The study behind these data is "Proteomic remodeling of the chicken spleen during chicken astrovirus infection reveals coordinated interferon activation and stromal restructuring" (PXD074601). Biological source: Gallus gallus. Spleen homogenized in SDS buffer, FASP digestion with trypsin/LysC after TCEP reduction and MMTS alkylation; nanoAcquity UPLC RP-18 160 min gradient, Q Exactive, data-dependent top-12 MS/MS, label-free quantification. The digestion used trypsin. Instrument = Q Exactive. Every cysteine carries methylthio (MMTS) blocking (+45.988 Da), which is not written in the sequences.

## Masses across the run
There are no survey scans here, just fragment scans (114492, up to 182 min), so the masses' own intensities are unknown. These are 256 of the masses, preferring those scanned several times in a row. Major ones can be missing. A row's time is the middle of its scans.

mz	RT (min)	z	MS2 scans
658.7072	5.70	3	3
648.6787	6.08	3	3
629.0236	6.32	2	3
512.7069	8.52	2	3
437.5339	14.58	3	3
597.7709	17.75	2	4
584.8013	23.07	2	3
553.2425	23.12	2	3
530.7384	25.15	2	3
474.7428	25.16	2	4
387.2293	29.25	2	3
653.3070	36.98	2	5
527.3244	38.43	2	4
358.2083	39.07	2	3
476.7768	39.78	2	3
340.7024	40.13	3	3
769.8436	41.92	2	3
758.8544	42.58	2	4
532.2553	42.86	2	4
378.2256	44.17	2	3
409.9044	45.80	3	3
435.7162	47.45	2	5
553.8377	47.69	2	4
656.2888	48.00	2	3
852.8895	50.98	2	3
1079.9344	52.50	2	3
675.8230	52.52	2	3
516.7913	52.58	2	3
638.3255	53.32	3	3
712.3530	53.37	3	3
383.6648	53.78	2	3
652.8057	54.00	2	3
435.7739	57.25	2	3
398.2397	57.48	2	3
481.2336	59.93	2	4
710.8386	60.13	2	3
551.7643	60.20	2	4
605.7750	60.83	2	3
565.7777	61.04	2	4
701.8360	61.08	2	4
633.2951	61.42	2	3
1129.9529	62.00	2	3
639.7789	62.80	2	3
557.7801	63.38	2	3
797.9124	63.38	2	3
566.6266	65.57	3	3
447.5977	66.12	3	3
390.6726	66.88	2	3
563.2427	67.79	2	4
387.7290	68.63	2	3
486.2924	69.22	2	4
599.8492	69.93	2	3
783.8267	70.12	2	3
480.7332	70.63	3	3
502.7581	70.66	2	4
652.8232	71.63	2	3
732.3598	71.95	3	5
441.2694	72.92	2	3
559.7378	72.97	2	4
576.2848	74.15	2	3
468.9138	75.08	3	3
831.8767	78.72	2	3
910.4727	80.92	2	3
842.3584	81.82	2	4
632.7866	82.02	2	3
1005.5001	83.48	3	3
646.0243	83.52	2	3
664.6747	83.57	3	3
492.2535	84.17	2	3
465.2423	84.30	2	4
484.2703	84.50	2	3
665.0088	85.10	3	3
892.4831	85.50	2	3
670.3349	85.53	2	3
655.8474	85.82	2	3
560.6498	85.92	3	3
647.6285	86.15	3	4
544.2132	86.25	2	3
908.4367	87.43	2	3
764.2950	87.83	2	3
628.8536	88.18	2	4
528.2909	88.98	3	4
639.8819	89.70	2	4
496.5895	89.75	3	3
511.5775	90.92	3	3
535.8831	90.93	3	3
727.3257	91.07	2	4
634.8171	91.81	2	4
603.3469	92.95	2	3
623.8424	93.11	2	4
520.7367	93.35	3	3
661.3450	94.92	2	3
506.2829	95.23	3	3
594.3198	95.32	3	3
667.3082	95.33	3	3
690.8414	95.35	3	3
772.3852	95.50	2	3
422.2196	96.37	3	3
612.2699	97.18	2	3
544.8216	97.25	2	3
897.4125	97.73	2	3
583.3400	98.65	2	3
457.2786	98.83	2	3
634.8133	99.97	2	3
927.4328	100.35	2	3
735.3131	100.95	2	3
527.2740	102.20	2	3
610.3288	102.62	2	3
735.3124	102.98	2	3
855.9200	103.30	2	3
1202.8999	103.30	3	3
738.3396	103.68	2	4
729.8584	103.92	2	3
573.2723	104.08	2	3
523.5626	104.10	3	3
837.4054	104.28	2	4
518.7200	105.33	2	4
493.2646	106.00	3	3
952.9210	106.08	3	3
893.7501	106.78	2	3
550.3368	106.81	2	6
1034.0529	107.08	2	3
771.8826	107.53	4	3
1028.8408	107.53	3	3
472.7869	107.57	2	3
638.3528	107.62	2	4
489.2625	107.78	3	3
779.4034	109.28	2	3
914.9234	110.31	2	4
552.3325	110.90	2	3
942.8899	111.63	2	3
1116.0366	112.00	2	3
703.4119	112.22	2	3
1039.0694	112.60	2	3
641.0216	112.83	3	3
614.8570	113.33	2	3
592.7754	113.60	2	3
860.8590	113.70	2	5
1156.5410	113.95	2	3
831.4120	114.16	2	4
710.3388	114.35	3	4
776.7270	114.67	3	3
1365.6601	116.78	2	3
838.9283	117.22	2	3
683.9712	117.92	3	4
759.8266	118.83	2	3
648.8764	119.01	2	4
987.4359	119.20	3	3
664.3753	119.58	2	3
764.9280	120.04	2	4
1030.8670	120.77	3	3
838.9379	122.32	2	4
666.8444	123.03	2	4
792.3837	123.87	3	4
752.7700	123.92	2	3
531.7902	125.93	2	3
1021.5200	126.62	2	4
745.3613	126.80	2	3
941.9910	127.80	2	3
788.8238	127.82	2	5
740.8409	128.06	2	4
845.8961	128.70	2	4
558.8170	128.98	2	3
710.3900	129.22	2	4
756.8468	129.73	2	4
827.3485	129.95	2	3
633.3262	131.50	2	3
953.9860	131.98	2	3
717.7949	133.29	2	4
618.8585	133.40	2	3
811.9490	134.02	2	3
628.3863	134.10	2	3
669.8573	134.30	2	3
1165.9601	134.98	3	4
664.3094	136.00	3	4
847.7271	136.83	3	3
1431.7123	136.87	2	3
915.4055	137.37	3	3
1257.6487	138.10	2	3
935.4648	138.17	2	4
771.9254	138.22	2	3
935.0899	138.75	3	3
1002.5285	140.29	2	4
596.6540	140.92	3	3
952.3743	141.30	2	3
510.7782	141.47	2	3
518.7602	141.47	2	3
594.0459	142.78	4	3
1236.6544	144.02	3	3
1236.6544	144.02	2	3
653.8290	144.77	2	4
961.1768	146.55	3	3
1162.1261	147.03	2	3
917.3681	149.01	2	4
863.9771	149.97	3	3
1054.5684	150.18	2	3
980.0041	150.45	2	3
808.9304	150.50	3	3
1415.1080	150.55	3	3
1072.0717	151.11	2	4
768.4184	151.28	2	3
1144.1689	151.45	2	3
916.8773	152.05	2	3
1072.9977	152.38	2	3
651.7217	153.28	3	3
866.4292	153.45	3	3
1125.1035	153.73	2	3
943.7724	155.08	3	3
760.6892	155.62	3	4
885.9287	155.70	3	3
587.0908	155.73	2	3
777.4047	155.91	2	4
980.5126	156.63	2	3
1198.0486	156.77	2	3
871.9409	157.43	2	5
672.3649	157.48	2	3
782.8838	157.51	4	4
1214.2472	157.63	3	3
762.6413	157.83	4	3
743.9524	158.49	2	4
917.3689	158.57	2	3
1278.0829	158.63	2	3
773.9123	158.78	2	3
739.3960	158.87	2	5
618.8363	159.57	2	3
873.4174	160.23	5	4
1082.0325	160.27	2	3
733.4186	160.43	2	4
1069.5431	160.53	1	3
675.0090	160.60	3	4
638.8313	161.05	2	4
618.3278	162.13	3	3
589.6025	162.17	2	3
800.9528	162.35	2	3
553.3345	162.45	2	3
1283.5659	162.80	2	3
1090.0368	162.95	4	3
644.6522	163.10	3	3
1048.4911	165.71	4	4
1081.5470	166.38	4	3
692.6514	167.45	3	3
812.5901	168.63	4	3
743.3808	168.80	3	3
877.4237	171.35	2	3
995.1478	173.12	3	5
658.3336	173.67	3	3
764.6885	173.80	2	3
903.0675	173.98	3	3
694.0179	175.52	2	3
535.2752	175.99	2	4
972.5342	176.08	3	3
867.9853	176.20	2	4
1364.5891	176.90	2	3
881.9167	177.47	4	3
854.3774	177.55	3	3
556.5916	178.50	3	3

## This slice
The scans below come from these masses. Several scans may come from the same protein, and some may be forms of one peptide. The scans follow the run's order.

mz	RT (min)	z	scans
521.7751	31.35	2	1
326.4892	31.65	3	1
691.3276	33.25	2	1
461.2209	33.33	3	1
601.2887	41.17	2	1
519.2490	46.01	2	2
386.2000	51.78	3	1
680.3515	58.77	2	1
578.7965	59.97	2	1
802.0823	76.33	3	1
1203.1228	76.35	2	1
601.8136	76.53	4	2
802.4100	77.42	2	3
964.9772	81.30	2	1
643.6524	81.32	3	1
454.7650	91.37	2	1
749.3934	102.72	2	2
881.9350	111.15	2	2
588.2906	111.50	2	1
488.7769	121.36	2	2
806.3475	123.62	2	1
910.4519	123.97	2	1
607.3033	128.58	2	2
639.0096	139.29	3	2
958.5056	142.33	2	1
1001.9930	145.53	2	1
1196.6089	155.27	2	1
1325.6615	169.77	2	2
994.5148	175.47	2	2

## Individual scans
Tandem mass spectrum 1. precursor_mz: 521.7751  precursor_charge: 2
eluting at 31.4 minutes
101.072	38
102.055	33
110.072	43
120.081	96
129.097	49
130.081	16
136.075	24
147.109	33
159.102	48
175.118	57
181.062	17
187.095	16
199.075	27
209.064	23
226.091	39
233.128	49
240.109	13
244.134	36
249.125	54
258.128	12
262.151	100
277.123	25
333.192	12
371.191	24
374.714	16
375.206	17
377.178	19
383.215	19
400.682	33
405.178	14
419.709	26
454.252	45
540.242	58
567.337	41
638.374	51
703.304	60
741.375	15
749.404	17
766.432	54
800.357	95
Peaks accounted for: 175.118 = y1 +R | 383.215 = y3 +AH | 454.252 = y4 +A | 567.337 = y5 +L | 638.374 = y6 +A | 766.432 = y7 +Q | 405.178 = b3 +FEQ | 749.404 = y7-NH3 | 375.206 = y7-NH3²⁺ | 249.125 = a2 | 377.178 = a3 | 101.072 = immonium Q | 102.055 = immonium E | 110.072 = immonium H | 120.081 = immonium F
Assignment: FEQALAAHR 99%
From: Protein disulfide-isomerase (P4HB, P09102)

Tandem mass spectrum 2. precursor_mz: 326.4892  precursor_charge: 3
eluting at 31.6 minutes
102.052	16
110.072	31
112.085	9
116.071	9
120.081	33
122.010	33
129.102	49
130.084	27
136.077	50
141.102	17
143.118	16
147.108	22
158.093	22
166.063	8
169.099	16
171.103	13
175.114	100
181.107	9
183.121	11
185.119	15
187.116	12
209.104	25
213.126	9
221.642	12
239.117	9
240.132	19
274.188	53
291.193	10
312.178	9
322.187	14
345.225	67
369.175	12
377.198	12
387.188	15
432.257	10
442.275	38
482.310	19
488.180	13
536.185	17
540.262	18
Peaks accounted for: 274.188 = y2 +VR | 345.225 = y3 +A | 442.275 = y4 +P | 221.642 = y4²⁺ | 387.188 = b3 +KEE | 536.185 = b4 +C | 158.093 = y1-NH3 | 213.126 = y4-NH3²⁺ | 240.132 = b2-H2O | 369.175 = b3-H2O
Assignment: KEECPAVR 99%
From: Protein disulfide-isomerase (P4HB, P09102)

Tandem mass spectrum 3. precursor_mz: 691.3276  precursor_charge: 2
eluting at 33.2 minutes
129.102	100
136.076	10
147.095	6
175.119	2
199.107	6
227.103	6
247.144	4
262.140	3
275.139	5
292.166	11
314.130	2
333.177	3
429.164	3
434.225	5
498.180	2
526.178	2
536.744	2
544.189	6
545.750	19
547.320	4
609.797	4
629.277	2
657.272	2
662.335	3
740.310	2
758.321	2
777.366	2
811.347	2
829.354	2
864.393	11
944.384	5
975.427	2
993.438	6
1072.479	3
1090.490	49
Peaks accounted for: 262.140 = y2 +DK | 333.177 = y3 +A | 434.225 = y4 +T | 662.335 = y6 +DL | 777.366 = y7 +D | 864.393 = y8 +S | 993.438 = y9 +E | 1090.490 = y10 +P | 545.750 = y10²⁺ | 609.797 = y11²⁺ +K | 292.166 = b2 +YK | 129.102 = y1-H2O | 975.427 = y9-H2O | 1072.479 = y10-H2O | 536.744 = y10-H2O²⁺ | 275.139 = b2-NH3 | 199.107 = internal PE-CO | 227.103 = internal PE | 429.164 = internal PESD | 544.189 = internal PESDD | 657.272 = internal PESDDL | 136.076 = immonium Y
Assignment: YKPESDDLTADK 99%
From: Protein disulfide-isomerase (P4HB, P09102)

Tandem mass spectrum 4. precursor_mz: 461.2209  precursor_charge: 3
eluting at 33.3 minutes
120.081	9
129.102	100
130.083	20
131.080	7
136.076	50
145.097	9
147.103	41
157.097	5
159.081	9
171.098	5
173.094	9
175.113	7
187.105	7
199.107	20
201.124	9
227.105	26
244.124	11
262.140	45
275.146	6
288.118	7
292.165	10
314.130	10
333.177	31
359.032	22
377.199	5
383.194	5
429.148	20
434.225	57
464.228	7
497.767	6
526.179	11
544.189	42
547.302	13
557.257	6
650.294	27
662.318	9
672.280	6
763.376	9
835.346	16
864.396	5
Same neutral mass as scan 3, at another charge and at about the same time. Recurring here: that scan's b2, y2, y3, y4 and y8.
Peaks accounted for: 262.140 = y2 +DK | 333.177 = y3 +A | 434.225 = y4 +T | 864.396 = y8 | 292.165 = b2 +YK | 835.346 = b7 | 129.102 = y1-H2O | 288.118 = internal TAD | 544.189 = internal PESDD | 136.076 = immonium Y
Assignment: YKPESDDLTADK 99%
From: Protein disulfide-isomerase (P4HB, P09102)

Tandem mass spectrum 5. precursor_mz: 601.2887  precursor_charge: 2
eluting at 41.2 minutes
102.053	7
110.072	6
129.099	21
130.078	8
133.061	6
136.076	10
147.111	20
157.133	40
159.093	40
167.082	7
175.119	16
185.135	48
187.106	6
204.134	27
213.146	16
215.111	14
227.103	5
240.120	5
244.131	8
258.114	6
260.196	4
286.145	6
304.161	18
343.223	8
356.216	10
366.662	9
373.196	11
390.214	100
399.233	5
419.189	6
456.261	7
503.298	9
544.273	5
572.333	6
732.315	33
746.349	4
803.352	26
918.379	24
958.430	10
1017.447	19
Peaks accounted for: 175.119 = y1 +R | 304.161 = y2 +E | 419.189 = y3 +D | 732.315 = y6 +PTD | 366.662 = y6²⁺ | 803.352 = y7 +A | 918.379 = y8 +D | 1017.447 = y9 +V | 157.133 = a2
Assignment: AIVDAPTDDER 99%
From: Histone PARylation factor 1 (HPF1, A0A8V0Y6A5)

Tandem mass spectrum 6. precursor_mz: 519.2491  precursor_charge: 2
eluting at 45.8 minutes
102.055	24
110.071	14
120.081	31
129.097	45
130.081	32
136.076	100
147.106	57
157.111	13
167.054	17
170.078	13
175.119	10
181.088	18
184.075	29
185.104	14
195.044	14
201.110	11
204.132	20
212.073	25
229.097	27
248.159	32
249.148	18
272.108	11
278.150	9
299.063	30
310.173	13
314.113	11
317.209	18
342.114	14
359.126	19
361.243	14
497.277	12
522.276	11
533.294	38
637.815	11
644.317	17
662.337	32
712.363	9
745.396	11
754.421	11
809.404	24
Peaks accounted for: 248.159 = y2 +TK | 361.243 = y3 +L | 533.294 = y5 +GD | 662.337 = y6 +E | 809.404 = y7 +F | 229.097 = b2 +NN | 644.317 = y6-H2O | 102.055 = immonium E | 120.081 = immonium F
Assignment: NNFEGDLTK 99%
From: Protein disulfide-isomerase (P4HB, P09102)

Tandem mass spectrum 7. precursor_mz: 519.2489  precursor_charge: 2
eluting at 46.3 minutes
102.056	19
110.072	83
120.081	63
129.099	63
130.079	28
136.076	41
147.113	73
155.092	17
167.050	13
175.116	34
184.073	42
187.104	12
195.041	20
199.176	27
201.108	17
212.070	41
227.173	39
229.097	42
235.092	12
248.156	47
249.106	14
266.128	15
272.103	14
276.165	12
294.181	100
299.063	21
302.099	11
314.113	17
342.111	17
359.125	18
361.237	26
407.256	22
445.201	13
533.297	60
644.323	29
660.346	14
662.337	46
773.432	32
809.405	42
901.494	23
The same precursor as scan 6. Shared peaks include that scan's b2, y2, y5, y6 and y7.
Peaks accounted for: 147.113 = y1 +K | 248.156 = y2 +T | 533.297 = y5 +GDL | 662.337 = y6 +E | 809.405 = y7 +F | 229.097 = b2 +NN | 644.323 = y6-H2O | 212.070 = b2-NH3 | 302.099 = internal EGD | 102.056 = immonium E | 120.081 = immonium F
Assignment: NNFEGDLTK 99%
From: Protein disulfide-isomerase (P4HB, P09102)

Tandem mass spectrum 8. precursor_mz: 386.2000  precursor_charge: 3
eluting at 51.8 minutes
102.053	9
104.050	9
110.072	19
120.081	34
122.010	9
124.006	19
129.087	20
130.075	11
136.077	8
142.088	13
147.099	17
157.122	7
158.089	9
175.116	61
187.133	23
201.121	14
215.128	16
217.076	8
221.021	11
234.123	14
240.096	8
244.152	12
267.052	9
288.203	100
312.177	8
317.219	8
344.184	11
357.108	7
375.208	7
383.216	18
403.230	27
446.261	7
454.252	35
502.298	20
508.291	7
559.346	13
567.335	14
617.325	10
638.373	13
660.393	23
Relative to scan 1, this peptide measures about 114.04 Da heavier. The peaks in common include that scan's y1, y3, y4, y5 and y6.
Peaks accounted for: 175.116 = y1 +R | 312.177 = y2 +H | 383.216 = y3 +A | 454.252 = y4 +A | 567.335 = y5 +L | 638.373 = y6 +A | 375.208 = y7-NH3²⁺ | 234.123 = a2 | 110.072 = immonium H | 120.081 = immonium F
Assignment: NFEQALAAHR 99%
From: Protein disulfide-isomerase (P4HB, P09102)

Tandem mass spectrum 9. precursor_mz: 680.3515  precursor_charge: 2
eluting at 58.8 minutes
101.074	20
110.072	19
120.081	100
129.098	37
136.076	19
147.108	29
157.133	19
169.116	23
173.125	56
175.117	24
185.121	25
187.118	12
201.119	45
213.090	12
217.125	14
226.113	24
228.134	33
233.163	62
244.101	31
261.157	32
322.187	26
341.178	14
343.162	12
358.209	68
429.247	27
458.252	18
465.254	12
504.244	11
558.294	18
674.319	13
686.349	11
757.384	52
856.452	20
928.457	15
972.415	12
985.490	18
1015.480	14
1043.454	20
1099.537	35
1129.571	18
Peaks accounted for: 358.209 = y3 +PNK | 429.247 = y4 +A | 558.294 = y5 +E | 686.349 = y6 +Q | 757.384 = y7 +A | 856.452 = y8 +V | 985.490 = y9 +E | 261.157 = b2 +FL | 504.244 = b4 +NE | 1099.537 = b10 | 341.178 = y3-NH3 | 233.163 = a2 | 228.134 = internal LN | 343.162 = internal NEV | 120.081 = immonium F
Assignment: FLNEVAQEAPNK 99%
From: Corticosteroid binding globulin (SPIA4, A0A160F7C1)

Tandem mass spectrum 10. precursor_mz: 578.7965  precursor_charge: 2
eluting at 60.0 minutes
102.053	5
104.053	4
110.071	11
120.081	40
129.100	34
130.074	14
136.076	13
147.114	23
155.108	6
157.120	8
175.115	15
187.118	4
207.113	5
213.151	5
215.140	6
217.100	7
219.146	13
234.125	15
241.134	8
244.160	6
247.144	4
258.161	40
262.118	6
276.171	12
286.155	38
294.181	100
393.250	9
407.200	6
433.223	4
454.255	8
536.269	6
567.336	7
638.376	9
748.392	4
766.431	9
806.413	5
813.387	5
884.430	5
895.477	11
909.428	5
Same neutral mass as scan 8, in a different charge state, but 8 min later. Recurring here: scan 8's y4, y5 and y6.
Peaks accounted for: 454.255 = y4 | 567.336 = y5 +L | 638.376 = y6 +A | 766.431 = y7 +Q | 895.477 = y8 +E | 262.118 = b2 +NF | 234.125 = a2 | 110.071 = immonium H | 120.081 = immonium F
Assignment: NFEQALAAHR 90%
From: Protein disulfide-isomerase (P4HB, P09102)

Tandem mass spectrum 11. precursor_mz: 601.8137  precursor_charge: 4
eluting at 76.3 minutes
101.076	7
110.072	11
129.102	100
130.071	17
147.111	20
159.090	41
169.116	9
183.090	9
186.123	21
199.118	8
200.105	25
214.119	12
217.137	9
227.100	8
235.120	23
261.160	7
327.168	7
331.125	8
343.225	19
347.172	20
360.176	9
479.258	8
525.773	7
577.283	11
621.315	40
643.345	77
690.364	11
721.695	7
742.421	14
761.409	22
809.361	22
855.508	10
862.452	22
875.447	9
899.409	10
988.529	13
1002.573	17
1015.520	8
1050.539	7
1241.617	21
Peaks accounted for: 147.111 = y1 +K | 1015.520 = y8 | 1241.617 = y10 +PE | 621.315 = y10²⁺ | 721.695 = y18³⁺ | 1050.539 = b9 | 525.773 = b9²⁺ | 129.102 = y1-H2O | 331.125 = internal SQD | 110.072 = immonium H | 159.090 = immonium W
Assignment: IKPHLMSQDLPEDWDKQPVK 90%
From: Protein disulfide-isomerase (P4HB, P09102)

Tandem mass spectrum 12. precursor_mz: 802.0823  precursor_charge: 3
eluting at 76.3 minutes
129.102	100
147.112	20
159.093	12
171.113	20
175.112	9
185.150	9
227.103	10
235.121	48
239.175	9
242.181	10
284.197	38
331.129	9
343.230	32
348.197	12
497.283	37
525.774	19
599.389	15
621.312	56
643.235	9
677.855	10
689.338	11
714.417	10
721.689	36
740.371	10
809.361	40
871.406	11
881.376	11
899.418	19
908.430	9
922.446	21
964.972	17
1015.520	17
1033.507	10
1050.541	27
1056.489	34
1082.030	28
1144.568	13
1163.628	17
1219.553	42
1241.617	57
Same neutral mass as scan 11, at another charge and at about the same time. Shared peaks include scan 11's b9, b9²⁺, y1, y8, y10, y10²⁺ and y18³⁺.
Peaks accounted for: 147.112 = y1 +K | 343.230 = y3 +PV | 599.389 = y5 +KQ | 714.417 = y6 +D | 1015.520 = y8 +DW | 1144.568 = y9 +E | 1241.617 = y10 +P | 621.312 = y10²⁺ | 677.855 = y11²⁺ +L | 908.430 = y15²⁺ | 964.972 = y16²⁺ +L | 1033.507 = y17²⁺ +H | 689.338 = y17³⁺ | 1082.030 = y18²⁺ +P | 721.689 = y18³⁺ | 1050.541 = b9 | 525.774 = b9²⁺ | 1163.628 = b10 +L | 129.102 = y1-H2O | 899.418 = y15-H2O²⁺ | 227.103 = internal PE | 235.121 = internal PH | 643.235 = internal PEDWD | 159.093 = immonium W
Assignment: IKPHLMSQDLPEDWDKQPVK 99%
From: Protein disulfide-isomerase (P4HB, P09102)
Probably co-isolated: VALVYGQMNEPPGAR (2+), giving 171.113 = b2 | 284.197 = b3 | 497.283 = y5 | 740.371 = y7 | 871.406 = y8 | 1056.489 = y10 | 1219.553 = y11

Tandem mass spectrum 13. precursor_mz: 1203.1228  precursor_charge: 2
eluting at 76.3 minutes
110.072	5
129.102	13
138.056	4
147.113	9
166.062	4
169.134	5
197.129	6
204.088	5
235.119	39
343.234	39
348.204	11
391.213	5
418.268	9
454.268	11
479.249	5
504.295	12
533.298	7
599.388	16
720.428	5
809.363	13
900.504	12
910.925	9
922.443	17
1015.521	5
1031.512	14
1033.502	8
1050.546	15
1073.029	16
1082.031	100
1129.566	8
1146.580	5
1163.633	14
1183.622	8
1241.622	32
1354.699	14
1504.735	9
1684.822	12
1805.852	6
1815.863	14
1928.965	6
Peaks accounted for: 147.113 = y1 +K | 343.234 = y3 +PV | 599.388 = y5 +KQ | 900.504 = y7 +WD | 1015.521 = y8 +D | 1241.622 = y10 +PE | 1354.699 = y11 +L | 1684.822 = y14 +SQD | 1815.863 = y15 +M | 1928.965 = y16 +L | 1033.502 = y17²⁺ +H | 1082.031 = y18²⁺ +P | 720.428 = b6 | 1050.546 = b9 +SQD | 1163.633 = b10 +L | 1504.735 = b13 +PED | 1805.852 = b15 +WD | 1031.512 = b17²⁺ +KQ | 1129.566 = b19²⁺ +PV | 129.102 = y1-H2O | 454.268 = y4-NH3 | 1073.029 = y18-H2O²⁺ | 169.134 = internal PV-CO | 197.129 = internal PV | 235.119 = internal PH | 348.204 = internal PHL | 110.072 = immonium H
Assignment: IKPHLMSQDLPEDWDKQPVK isolated at M+1 99%
From: Protein disulfide-isomerase (P4HB, P09102)

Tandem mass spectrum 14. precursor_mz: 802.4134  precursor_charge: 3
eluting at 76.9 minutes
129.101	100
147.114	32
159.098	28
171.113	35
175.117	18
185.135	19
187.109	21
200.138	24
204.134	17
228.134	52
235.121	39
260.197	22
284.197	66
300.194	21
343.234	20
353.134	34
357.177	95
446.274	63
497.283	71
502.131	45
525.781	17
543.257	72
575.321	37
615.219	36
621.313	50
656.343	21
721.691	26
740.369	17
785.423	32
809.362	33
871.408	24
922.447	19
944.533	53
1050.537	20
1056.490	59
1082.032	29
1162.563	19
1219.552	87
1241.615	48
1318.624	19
Peaks accounted for: 147.114 = y1 +K | 343.234 = y3 +PV | 300.194 = y5²⁺ +KQ | 1241.615 = y10 | 621.313 = y10²⁺ | 1082.032 = y18²⁺ | 721.691 = y18³⁺ | 1050.537 = b9 | 525.781 = b9²⁺ | 129.101 = y1-H2O
Assignment: IKPHLMSQDLPEDWDKQPVK isolated at M+1 85%; or something unlisted 15%
From: Protein disulfide-isomerase (P4HB, P09102)

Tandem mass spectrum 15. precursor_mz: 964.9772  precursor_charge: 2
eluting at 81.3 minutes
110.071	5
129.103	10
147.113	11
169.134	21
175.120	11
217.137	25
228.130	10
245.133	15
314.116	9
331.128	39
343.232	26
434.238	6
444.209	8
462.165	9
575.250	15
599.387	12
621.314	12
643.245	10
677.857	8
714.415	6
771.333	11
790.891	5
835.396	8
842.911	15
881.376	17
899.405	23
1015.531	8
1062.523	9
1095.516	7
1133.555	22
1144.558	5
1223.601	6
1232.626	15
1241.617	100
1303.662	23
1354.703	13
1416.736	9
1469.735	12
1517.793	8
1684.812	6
Compared with scan 12, the neutral mass is about 475.29 Da lighter. Shared peaks include scan 12's y3, y5, y6, y8, y9, y10, y10²⁺ and y11²⁺. Shifted by that mass: scan 12's b9 to 575.250 (b5 here).
Peaks accounted for: 147.113 = y1 +K | 343.232 = y3 +PV | 599.387 = y5 +KQ | 714.415 = y6 +D | 1015.531 = y8 +DW | 1144.558 = y9 +E | 1241.617 = y10 +P | 621.314 = y10²⁺ | 1354.703 = y11 +L | 677.857 = y11²⁺ | 1469.735 = y12 +D | 1684.812 = y14 +SQ | 842.911 = y14²⁺ | 245.133 = b2 +LM | 575.250 = b5 +SQD | 129.103 = y1-H2O | 1223.601 = y10-H2O | 790.891 = y13-NH3²⁺ | 217.137 = a2 | 331.128 = internal SQD | 444.209 = internal SQDL | 462.165 = internal MSQD | 771.333 = internal PEDWDK
Assignment: LMSQDLPEDWDKQPVK 99%
From: Protein disulfide-isomerase (P4HB, P09102)

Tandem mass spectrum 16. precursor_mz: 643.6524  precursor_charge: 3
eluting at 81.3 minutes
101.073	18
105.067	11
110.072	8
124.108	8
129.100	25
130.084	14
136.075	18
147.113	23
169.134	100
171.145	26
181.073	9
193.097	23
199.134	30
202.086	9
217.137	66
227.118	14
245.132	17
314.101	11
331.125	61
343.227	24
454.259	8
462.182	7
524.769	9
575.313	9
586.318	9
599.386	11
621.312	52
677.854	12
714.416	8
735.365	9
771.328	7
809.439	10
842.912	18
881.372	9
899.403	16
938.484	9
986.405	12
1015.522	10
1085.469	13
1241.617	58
The same neutral mass as scan 15, at another charge and at about the same time. Shared peaks include scan 15's y1, y5, y6, y8, y10, y10²⁺, y11²⁺ and y14²⁺.
Peaks accounted for: 147.113 = y1 +K | 599.386 = y5 | 714.416 = y6 +D | 1015.522 = y8 +DW | 1241.617 = y10 +PE | 621.312 = y10²⁺ | 677.854 = y11²⁺ +L | 735.365 = y12²⁺ +D | 842.912 = y14²⁺ +SQ | 245.132 = b2 +LM | 130.084 = y1-NH3 | 217.137 = a2 | 331.125 = internal SQD | 771.328 = internal PEDWDK
Assignment: LMSQDLPEDWDKQPVK 99%
From: Protein disulfide-isomerase (P4HB, P09102)

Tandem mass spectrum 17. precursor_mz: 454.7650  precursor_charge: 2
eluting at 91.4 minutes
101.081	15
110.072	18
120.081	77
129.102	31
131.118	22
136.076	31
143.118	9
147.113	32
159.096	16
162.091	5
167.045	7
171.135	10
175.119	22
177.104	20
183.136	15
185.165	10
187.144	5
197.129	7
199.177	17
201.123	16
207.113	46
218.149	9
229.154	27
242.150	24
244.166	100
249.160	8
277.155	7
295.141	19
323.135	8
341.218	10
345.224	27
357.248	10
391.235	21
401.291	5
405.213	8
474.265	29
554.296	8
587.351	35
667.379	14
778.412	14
Peaks accounted for: 147.113 = y1 +K | 244.166 = y2 +P | 391.235 = y3 +F | 554.296 = y4 +Y | 667.379 = y5 +L | 242.150 = b2 +IQ | 129.102 = y1-H2O | 778.412 = y6-NH3 | 405.213 = internal QLY | 120.081 = immonium F | 136.076 = immonium Y
Assignment: IQLYFPK 99%
From: Corticosteroid binding globulin (SPIA4, A0A160F7C1)

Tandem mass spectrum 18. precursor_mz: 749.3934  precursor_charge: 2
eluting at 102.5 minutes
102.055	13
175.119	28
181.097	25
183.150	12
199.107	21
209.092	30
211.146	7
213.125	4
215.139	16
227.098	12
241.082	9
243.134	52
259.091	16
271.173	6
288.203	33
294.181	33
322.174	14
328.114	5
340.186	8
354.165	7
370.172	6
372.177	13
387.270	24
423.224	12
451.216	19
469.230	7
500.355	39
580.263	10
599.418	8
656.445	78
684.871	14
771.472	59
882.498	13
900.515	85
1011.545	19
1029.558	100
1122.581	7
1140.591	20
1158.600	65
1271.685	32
Peaks accounted for: 175.119 = y1 +R | 288.203 = y2 +L | 387.270 = y3 +V | 500.355 = y4 +L | 599.418 = y5 +V | 656.445 = y6 +G | 771.472 = y7 +D | 900.515 = y8 +E | 1029.558 = y9 +E | 1158.600 = y10 +E | 1271.685 = y11 +L | 684.871 = y12²⁺ +P | 340.186 = b3 +EPL | 469.230 = b4 +E | 271.173 = y2-NH3 | 882.498 = y8-H2O | 1011.545 = y9-H2O | 1140.591 = y10-H2O | 209.092 = b2-H2O | 322.174 = b3-H2O | 451.216 = b4-H2O | 580.263 = b5-H2O | 102.055 = a1 | 199.107 = a2 | 183.150 = internal PL-CO | 211.146 = internal PL | 215.139 = internal LE-CO | 241.082 = internal EE-H2O | 243.134 = internal LE | 259.091 = internal EE | 354.165 = internal LEE-H2O | 372.177 = internal LEE
Assignment: EPLEEEDGVLVLR 99%
From: Protein disulfide-isomerase (P4HB, P09102)

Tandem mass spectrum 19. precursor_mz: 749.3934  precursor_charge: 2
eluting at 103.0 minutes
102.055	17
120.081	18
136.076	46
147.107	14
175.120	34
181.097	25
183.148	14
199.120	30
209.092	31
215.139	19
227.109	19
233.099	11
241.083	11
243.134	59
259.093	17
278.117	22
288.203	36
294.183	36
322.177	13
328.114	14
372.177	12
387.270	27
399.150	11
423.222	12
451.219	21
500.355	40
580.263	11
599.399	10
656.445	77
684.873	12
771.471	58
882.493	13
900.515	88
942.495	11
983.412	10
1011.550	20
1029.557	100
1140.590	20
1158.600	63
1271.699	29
The same precursor as scan 18. Shared peaks include that scan's y3, y4, y6, y7, y8, y9, y10 and y12²⁺.
Peaks accounted for: 175.120 = y1 +R | 288.203 = y2 +L | 387.270 = y3 +V | 500.355 = y4 +L | 656.445 = y6 +GV | 771.471 = y7 +D | 900.515 = y8 +E | 1029.557 = y9 +E | 1158.600 = y10 +E | 684.873 = y12²⁺ +PL | 1011.550 = y9-H2O | 1140.590 = y10-H2O | 209.092 = b2-H2O | 322.177 = b3-H2O | 451.219 = b4-H2O | 580.263 = b5-H2O | 102.055 = a1 | 215.139 = internal LE-CO | 241.083 = internal EE-H2O | 243.134 = internal LE | 259.093 = internal EE | 372.177 = internal LEE
Assignment: EPLEEEDGVLVLR 99%
From: Protein disulfide-isomerase (P4HB, P09102)

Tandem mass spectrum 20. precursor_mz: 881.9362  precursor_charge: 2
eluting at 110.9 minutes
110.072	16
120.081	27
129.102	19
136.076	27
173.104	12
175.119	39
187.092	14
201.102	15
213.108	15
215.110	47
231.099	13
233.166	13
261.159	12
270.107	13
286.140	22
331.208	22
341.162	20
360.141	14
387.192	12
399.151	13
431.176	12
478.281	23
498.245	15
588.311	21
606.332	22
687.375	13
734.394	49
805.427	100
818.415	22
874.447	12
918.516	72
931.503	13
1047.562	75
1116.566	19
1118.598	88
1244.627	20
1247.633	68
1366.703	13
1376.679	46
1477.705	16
Peaks accounted for: 175.119 = y1 +R | 331.208 = y3 +GV | 478.281 = y4 +F | 606.332 = y5 +Q | 734.394 = y6 +Q | 805.427 = y7 +A | 918.516 = y8 +L | 1047.562 = y9 +E | 1118.598 = y10 +A | 1247.633 = y11 +E | 1376.679 = y12 +E | 1477.705 = y13 +T | 286.140 = b3 +VDA | 387.192 = b4 +T | 231.099 = internal TE | 360.141 = internal TEE | 431.176 = internal ATEE | 120.081 = immonium F
Assignment: VDATEEAELAQQFGVR 99%
From: Protein disulfide-isomerase (P4HB, P09102)

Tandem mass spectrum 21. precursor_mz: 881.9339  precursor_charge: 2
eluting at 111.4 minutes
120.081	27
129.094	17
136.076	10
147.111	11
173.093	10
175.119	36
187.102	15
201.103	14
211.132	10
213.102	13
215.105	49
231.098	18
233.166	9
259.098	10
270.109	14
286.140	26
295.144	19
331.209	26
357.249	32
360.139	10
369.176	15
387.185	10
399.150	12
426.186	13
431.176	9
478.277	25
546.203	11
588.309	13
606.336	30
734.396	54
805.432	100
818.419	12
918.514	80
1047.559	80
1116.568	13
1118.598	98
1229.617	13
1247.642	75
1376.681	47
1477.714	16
Same precursor as scan 20. Recurring here: scan 20's y5, y6, y7, y8, y9, y10, y11 and y12.
Peaks accounted for: 175.119 = y1 +R | 331.209 = y3 +GV | 478.277 = y4 +F | 606.336 = y5 +Q | 734.396 = y6 +Q | 805.432 = y7 +A | 918.514 = y8 +L | 1047.559 = y9 +E | 1118.598 = y10 +A | 1247.642 = y11 +E | 1376.681 = y12 +E | 215.105 = b2 +VD | 286.140 = b3 +A | 387.185 = b4 +T | 1229.617 = y11-H2O | 369.176 = b4-H2O | 173.093 = internal AT | 231.098 = internal TE | 360.139 = internal TEE | 431.176 = internal ATEE | 120.081 = immonium F
Assignment: VDATEEAELAQQFGVR 99%
From: Protein disulfide-isomerase (P4HB, P09102)

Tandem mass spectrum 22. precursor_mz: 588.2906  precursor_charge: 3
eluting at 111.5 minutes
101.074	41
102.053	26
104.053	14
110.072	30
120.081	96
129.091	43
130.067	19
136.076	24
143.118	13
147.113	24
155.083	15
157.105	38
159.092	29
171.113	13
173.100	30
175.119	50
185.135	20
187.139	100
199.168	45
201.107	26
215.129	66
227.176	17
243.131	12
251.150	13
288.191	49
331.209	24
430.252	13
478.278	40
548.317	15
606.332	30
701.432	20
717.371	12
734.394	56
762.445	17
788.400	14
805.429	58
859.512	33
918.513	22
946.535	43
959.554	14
Same neutral mass as scan 21, in a different charge state and at about the same time. Shared peaks include that scan's y1, y3, y4, y5, y6, y7 and y8.
Peaks accounted for: 175.119 = y1 +R | 331.209 = y3 +GV | 478.278 = y4 +F | 606.332 = y5 +Q | 734.394 = y6 +Q | 805.429 = y7 +A | 918.513 = y8 +L | 717.371 = y6-NH3 | 788.400 = y7-NH3 | 120.081 = immonium F
Assignment: VDATEEAELAQQFGVR 90%
From: Protein disulfide-isomerase (P4HB, P09102)

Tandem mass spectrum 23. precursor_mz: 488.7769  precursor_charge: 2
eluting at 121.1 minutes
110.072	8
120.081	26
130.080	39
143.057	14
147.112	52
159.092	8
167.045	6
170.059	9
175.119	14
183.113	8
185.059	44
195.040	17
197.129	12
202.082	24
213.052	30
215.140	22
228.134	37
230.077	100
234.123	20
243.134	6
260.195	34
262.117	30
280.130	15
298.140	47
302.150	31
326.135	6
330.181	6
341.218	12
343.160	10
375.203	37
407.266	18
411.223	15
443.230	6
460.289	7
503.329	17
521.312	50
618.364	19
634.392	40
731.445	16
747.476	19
Peaks accounted for: 147.112 = y1 +K | 260.195 = y2 +I | 407.266 = y3 +F | 521.312 = y4 +N | 634.392 = y5 +L | 747.476 = y6 +L | 230.077 = b2 +DN | 343.160 = b3 +L | 213.052 = b2-NH3 | 326.135 = b3-NH3 | 202.082 = a2 | 228.134 = internal NL | 234.123 = internal NF-CO | 262.117 = internal NF | 341.218 = internal NLL | 375.203 = internal LNF | 120.081 = immonium F
Assignment: DNLLNFIK 99%
From: Protein disulfide-isomerase (P4HB, P09102)

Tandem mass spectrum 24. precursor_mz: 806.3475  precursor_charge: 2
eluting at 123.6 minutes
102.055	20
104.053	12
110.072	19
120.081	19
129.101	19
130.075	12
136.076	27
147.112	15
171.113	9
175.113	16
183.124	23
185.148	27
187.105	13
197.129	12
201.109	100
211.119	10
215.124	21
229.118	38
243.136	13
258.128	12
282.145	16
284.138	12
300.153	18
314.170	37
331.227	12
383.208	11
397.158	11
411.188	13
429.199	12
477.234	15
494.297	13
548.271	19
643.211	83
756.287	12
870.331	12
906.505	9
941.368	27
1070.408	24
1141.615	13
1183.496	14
Peaks accounted for: 147.112 = y1 +K | 397.158 = y3 +TC | 643.211 = y5 +PC | 756.287 = y6 +L | 870.331 = y7 +N | 941.368 = y8 +A | 1070.408 = y9 +E | 1183.496 = y10 +L | 229.118 = b2 +EV | 300.153 = b3 +A | 429.199 = b4 +E | 129.101 = y1-H2O | 282.145 = b3-H2O | 411.188 = b4-H2O | 102.055 = a1 | 314.170 = internal AEL
Assignment: EVAELEANLPCTCK 99%
From: NEDD8-conjugating enzyme UBE2F (UBE2F, Q5ZKX6)

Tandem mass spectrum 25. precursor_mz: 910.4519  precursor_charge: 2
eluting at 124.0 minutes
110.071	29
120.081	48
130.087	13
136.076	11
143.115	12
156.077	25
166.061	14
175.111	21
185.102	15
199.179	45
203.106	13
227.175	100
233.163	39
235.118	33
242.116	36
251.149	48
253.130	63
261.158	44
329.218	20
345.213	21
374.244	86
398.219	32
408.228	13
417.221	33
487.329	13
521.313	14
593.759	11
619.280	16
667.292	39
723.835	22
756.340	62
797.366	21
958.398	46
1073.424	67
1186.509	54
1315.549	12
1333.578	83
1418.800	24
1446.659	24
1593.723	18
Peaks accounted for: 417.221 = y3 +NQR | 619.280 = y5 +SD | 756.340 = y6 +H | 958.398 = y8 +SD | 1073.424 = y9 +D | 1186.509 = y10 +I | 593.759 = y10²⁺ | 1333.578 = y11 +F | 667.292 = y11²⁺ | 1446.659 = y12 +I | 723.835 = y12²⁺ | 1593.723 = y13 +F | 797.366 = y13²⁺ | 227.175 = b2 +IL | 374.244 = b3 +F | 487.329 = b4 +I | 199.179 = a2 | 233.163 = internal LF-CO | 261.158 = internal LF | 408.228 = internal FIF | 521.313 = internal LFIF | 110.071 = immonium H | 120.081 = immonium F
Assignment: ILFIFIDSDHSDNQR 99%
From: Protein disulfide-isomerase (P4HB, P09102)

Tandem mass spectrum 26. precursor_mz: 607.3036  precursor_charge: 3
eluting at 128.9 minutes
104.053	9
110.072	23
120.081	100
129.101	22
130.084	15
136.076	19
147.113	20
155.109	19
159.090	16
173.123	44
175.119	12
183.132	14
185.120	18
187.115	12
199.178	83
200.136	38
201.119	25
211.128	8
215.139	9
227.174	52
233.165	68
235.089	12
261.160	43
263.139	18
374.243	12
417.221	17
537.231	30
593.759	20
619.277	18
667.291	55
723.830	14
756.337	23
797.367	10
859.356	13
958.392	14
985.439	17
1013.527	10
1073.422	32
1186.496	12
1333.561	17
Same neutral mass as scan 25, in a different charge state, but 5 min later. Recurring here: that scan's y8, y9, y10, y10²⁺, y11, y11²⁺, y12²⁺ and y13²⁺.
Peaks accounted for: 175.119 = y1 +R | 417.221 = y3 +NQ | 619.277 = y5 +SD | 756.337 = y6 +H | 958.392 = y8 +SD | 1073.422 = y9 +D | 1186.496 = y10 +I | 593.759 = y10²⁺ | 1333.561 = y11 +F | 667.291 = y11²⁺ | 723.830 = y12²⁺ +I | 797.367 = y13²⁺ +F | 227.174 = b2 +IL | 374.243 = b3 +F | 199.178 = a2 | 233.165 = internal LF-CO | 261.160 = internal LF | 110.072 = immonium H | 120.081 = immonium F
Assignment: ILFIFIDSDHSDNQR 99%
From: Protein disulfide-isomerase (P4HB, P09102)

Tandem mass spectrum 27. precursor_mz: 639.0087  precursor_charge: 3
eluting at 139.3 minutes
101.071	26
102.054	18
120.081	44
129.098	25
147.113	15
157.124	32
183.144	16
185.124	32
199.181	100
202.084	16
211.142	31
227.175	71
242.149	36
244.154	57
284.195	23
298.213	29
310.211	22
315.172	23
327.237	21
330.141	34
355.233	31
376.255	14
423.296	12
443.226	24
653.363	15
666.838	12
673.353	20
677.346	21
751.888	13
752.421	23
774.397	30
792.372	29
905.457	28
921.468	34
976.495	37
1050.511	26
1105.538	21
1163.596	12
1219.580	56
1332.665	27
Peaks accounted for: 147.113 = y1 +K | 673.353 = y6 | 774.397 = y7 +T | 921.468 = y8 +F | 1050.511 = y9 +E | 1163.596 = y10 +I | 202.084 = b2 +SN | 330.141 = b3 +Q | 443.226 = b4 +L | 653.363 = b6 +PL | 310.211 = internal PLV | 423.296 = internal LPLV | 101.071 = immonium Q | 102.054 = immonium E | 120.081 = immonium F
Assignment: SNQLPLVIEFTEQTAPK 99%
From: Protein disulfide-isomerase (P4HB, P09102)

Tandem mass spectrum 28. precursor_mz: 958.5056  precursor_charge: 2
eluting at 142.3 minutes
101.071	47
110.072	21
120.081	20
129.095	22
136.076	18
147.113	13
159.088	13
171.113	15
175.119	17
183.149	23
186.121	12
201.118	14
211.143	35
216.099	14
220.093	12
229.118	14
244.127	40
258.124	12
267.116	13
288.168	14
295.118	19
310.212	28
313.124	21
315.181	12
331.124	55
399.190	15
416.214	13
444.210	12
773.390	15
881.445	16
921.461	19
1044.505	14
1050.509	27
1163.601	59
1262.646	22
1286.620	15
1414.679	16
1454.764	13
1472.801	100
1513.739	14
Relative to scan 27, this peptide measures about 0.99 Da heavier. The peaks in common include scan 27's y1, y8, y9 and y10. Moved by the same mass: scan 27's b3 to 331.124, b4 to 444.210.
Peaks accounted for: 147.113 = y1 +K | 921.461 = y8 | 1050.509 = y9 +E | 1163.601 = y10 +I | 1262.646 = y11 +V | 1472.801 = y13 +PL | 331.124 = b3 +SN[+0.9840]Q | 444.210 = b4 +L | 416.214 = a4 | 310.212 = internal PLV | 101.071 = immonium Q | 120.081 = immonium F
Assignment: SN[+0.9840]QLPLVIEFTEQTAPK 85%; or something unlisted 15%
From: Protein disulfide-isomerase (P4HB, P09102)

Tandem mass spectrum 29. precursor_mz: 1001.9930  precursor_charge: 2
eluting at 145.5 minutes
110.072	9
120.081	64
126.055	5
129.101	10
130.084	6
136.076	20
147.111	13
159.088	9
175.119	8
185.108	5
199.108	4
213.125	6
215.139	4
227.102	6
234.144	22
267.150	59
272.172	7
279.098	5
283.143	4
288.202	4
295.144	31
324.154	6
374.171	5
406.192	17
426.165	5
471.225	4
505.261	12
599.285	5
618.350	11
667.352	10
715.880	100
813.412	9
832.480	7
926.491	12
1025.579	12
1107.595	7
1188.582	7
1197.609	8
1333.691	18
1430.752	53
Peaks accounted for: 147.111 = y1 +K | 234.144 = y2 +S | 406.192 = y4 +GD | 505.261 = y5 +V | 618.350 = y6 +L | 832.480 = y8 +TI | 1107.595 = y10 +FQ | 1333.691 = y12 +PE | 667.352 = y12²⁺ | 1430.752 = y13 +P | 715.880 = y13²⁺ | 295.144 = b2 +FF | 129.101 = y1-H2O | 267.150 = a2 | 199.108 = internal PE-CO | 215.139 = internal TI | 227.102 = internal PE | 279.098 = internal YD | 324.154 = internal PPE | 374.171 = internal PEF | 426.165 = internal FYD | 471.225 = internal PPEF | 599.285 = internal PPEFQ | 120.081 = immonium F | 136.076 = immonium Y
Assignment: FFYDPPEFQTILVGDSK 99%
From: Histone PARylation factor 1 (HPF1, A0A8V0Y6A5)

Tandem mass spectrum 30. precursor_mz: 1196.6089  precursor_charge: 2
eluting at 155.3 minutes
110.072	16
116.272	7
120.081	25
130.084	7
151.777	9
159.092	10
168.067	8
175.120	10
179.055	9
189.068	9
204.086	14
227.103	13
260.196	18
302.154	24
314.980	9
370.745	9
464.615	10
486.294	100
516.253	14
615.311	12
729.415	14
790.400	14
Peaks accounted for: 260.196 = y2 +LK | 486.294 = y4 +PE | 729.415 = y7 +SGV | 189.068 = b2 +MG | 302.154 = b3 +I | 516.253 = b5 +VD | 615.311 = b6 +V | 130.084 = y1-NH3 | 227.103 = internal PE | 120.081 = immonium F
Assignment: MGIVDVFTN[+0.9840]QADLSGISGVPELK isolated at M+1 70%; or MGIVDVFTNQ[+0.9840]ADLSGISGVPELK isolated at M+1 15%; or something unlisted 15%
From: Corticosteroid binding globulin (SPIA4, A0A160F7C1)

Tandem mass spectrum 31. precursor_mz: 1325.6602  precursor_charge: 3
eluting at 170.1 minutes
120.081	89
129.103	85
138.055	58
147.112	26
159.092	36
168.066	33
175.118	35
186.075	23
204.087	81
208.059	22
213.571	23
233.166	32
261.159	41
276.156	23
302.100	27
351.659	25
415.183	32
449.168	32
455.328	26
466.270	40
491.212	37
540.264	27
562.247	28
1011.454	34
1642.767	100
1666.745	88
Peaks accounted for: 147.112 = y1 +K | 276.156 = y2 +E | 540.264 = y4 +YT | 1011.454 = y8 | 1642.767 = y28²⁺ | 261.159 = b2 +FL | 491.212 = b4 +DD | 562.247 = b5 +A | 129.103 = y1-H2O | 233.166 = a2 | 302.100 = internal DDA | 415.183 = internal LDDA | 120.081 = immonium F
Assignment: FLDDAKPLYQLEVLATDFNNPTEAEKEINDYTEK isolated at M+1 55%; or something unlisted 45%
From: Corticosteroid binding globulin (SPIA4, A0A160F7C1), if the peptide is right

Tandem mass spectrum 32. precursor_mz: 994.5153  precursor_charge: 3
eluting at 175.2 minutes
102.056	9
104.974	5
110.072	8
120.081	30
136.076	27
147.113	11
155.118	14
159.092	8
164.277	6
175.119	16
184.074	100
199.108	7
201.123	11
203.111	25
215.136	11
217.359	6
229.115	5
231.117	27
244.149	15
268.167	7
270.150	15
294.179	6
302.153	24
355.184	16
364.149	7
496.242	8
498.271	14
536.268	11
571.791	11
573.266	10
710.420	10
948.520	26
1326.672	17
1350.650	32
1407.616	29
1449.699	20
Peaks accounted for: 147.113 = y1 +K | 294.179 = y2 +F | 498.271 = y4 +GF | 710.420 = y6 +VI | 1326.672 = y12 | 102.056 = immonium E | 120.081 = immonium F
Assignment: TGPAATTLTDAAAAETLVDSSEVVVIGFFK 60%; or something unlisted 40%
From: Protein disulfide-isomerase (P4HB, P09102), if the peptide is right

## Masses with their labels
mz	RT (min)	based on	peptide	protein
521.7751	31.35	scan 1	FEQALAAHR	P4HB
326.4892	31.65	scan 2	KEECPAVR	P4HB
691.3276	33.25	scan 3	YKPESDDLTADK	P4HB
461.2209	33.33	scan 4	YKPESDDLTADK	P4HB
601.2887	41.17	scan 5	AIVDAPTDDER	HPF1
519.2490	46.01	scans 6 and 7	NNFEGDLTK	P4HB
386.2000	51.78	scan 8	NFEQALAAHR	P4HB
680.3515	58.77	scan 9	FLNEVAQEAPNK	SPIA4
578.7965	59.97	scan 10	NFEQALAAHR	P4HB
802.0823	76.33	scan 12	IKPHLMSQDLPEDWDKQPVK	P4HB
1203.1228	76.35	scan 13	IKPHLMSQDLPEDWDKQPVK isolated at M+1	P4HB
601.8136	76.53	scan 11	IKPHLMSQDLPEDWDKQPVK	P4HB
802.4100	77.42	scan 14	IKPHLMSQDLPEDWDKQPVK isolated at M+1	P4HB
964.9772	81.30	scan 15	LMSQDLPEDWDKQPVK	P4HB
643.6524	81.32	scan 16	LMSQDLPEDWDKQPVK	P4HB
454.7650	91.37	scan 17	IQLYFPK	SPIA4
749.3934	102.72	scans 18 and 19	EPLEEEDGVLVLR	P4HB
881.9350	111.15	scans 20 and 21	VDATEEAELAQQFGVR	P4HB
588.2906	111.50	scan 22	VDATEEAELAQQFGVR	P4HB
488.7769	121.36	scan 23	DNLLNFIK	P4HB
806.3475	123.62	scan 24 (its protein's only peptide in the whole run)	EVAELEANLPCTCK	UBE2F (rests on one peptide)
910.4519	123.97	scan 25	ILFIFIDSDHSDNQR	P4HB
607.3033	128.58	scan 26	ILFIFIDSDHSDNQR	P4HB
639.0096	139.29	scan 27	SNQLPLVIEFTEQTAPK	P4HB
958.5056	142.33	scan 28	SN[+0.9840]QLPLVIEFTEQTAPK	P4HB
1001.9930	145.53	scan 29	FFYDPPEFQTILVGDSK	HPF1
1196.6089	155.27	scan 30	MGIVDVFTN[+0.9840]QADLSGISGVPELK isolated at M+1 (uncertain)	SPIA4
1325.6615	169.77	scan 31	FLDDAKPLYQLEVLATDFNNPTEAEKEINDYTEK isolated at M+1 (uncertain)	SPIA4, if the peptide is right
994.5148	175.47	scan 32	TGPAATTLTDAAAAETLVDSSEVVVIGFFK (uncertain)	P4HB, if the peptide is right

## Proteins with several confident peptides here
- Scans 1, 2, 3, 4, 6, 7, 8, 10, 11, 12, 13, 14, 15, 16, 18, 19, 20, 21, 22, 23, 25, 26, 27 and 28: 12 peptides of Protein disulfide-isomerase (P4HB, P09102). These scans cover residues 23-35, 38-47, 87-102, 219-252, 291-305, 314-321, 332-343 and 356-375 of its 515 residues. Scan 32 may belong here too.
- Scans 5 and 29: 2 peptides of Histone PARylation factor 1 (HPF1, A0A8V0Y6A5). These scans cover residues 131-147 and 277-287 of its 369 residues.
- Scans 9, 17 and 30: 3 peptides of Corticosteroid binding globulin (SPIA4, A0A160F7C1). These scans cover residues 62-73, 309-315 and 331-353 of its 425 residues. Scan 31 may belong here too.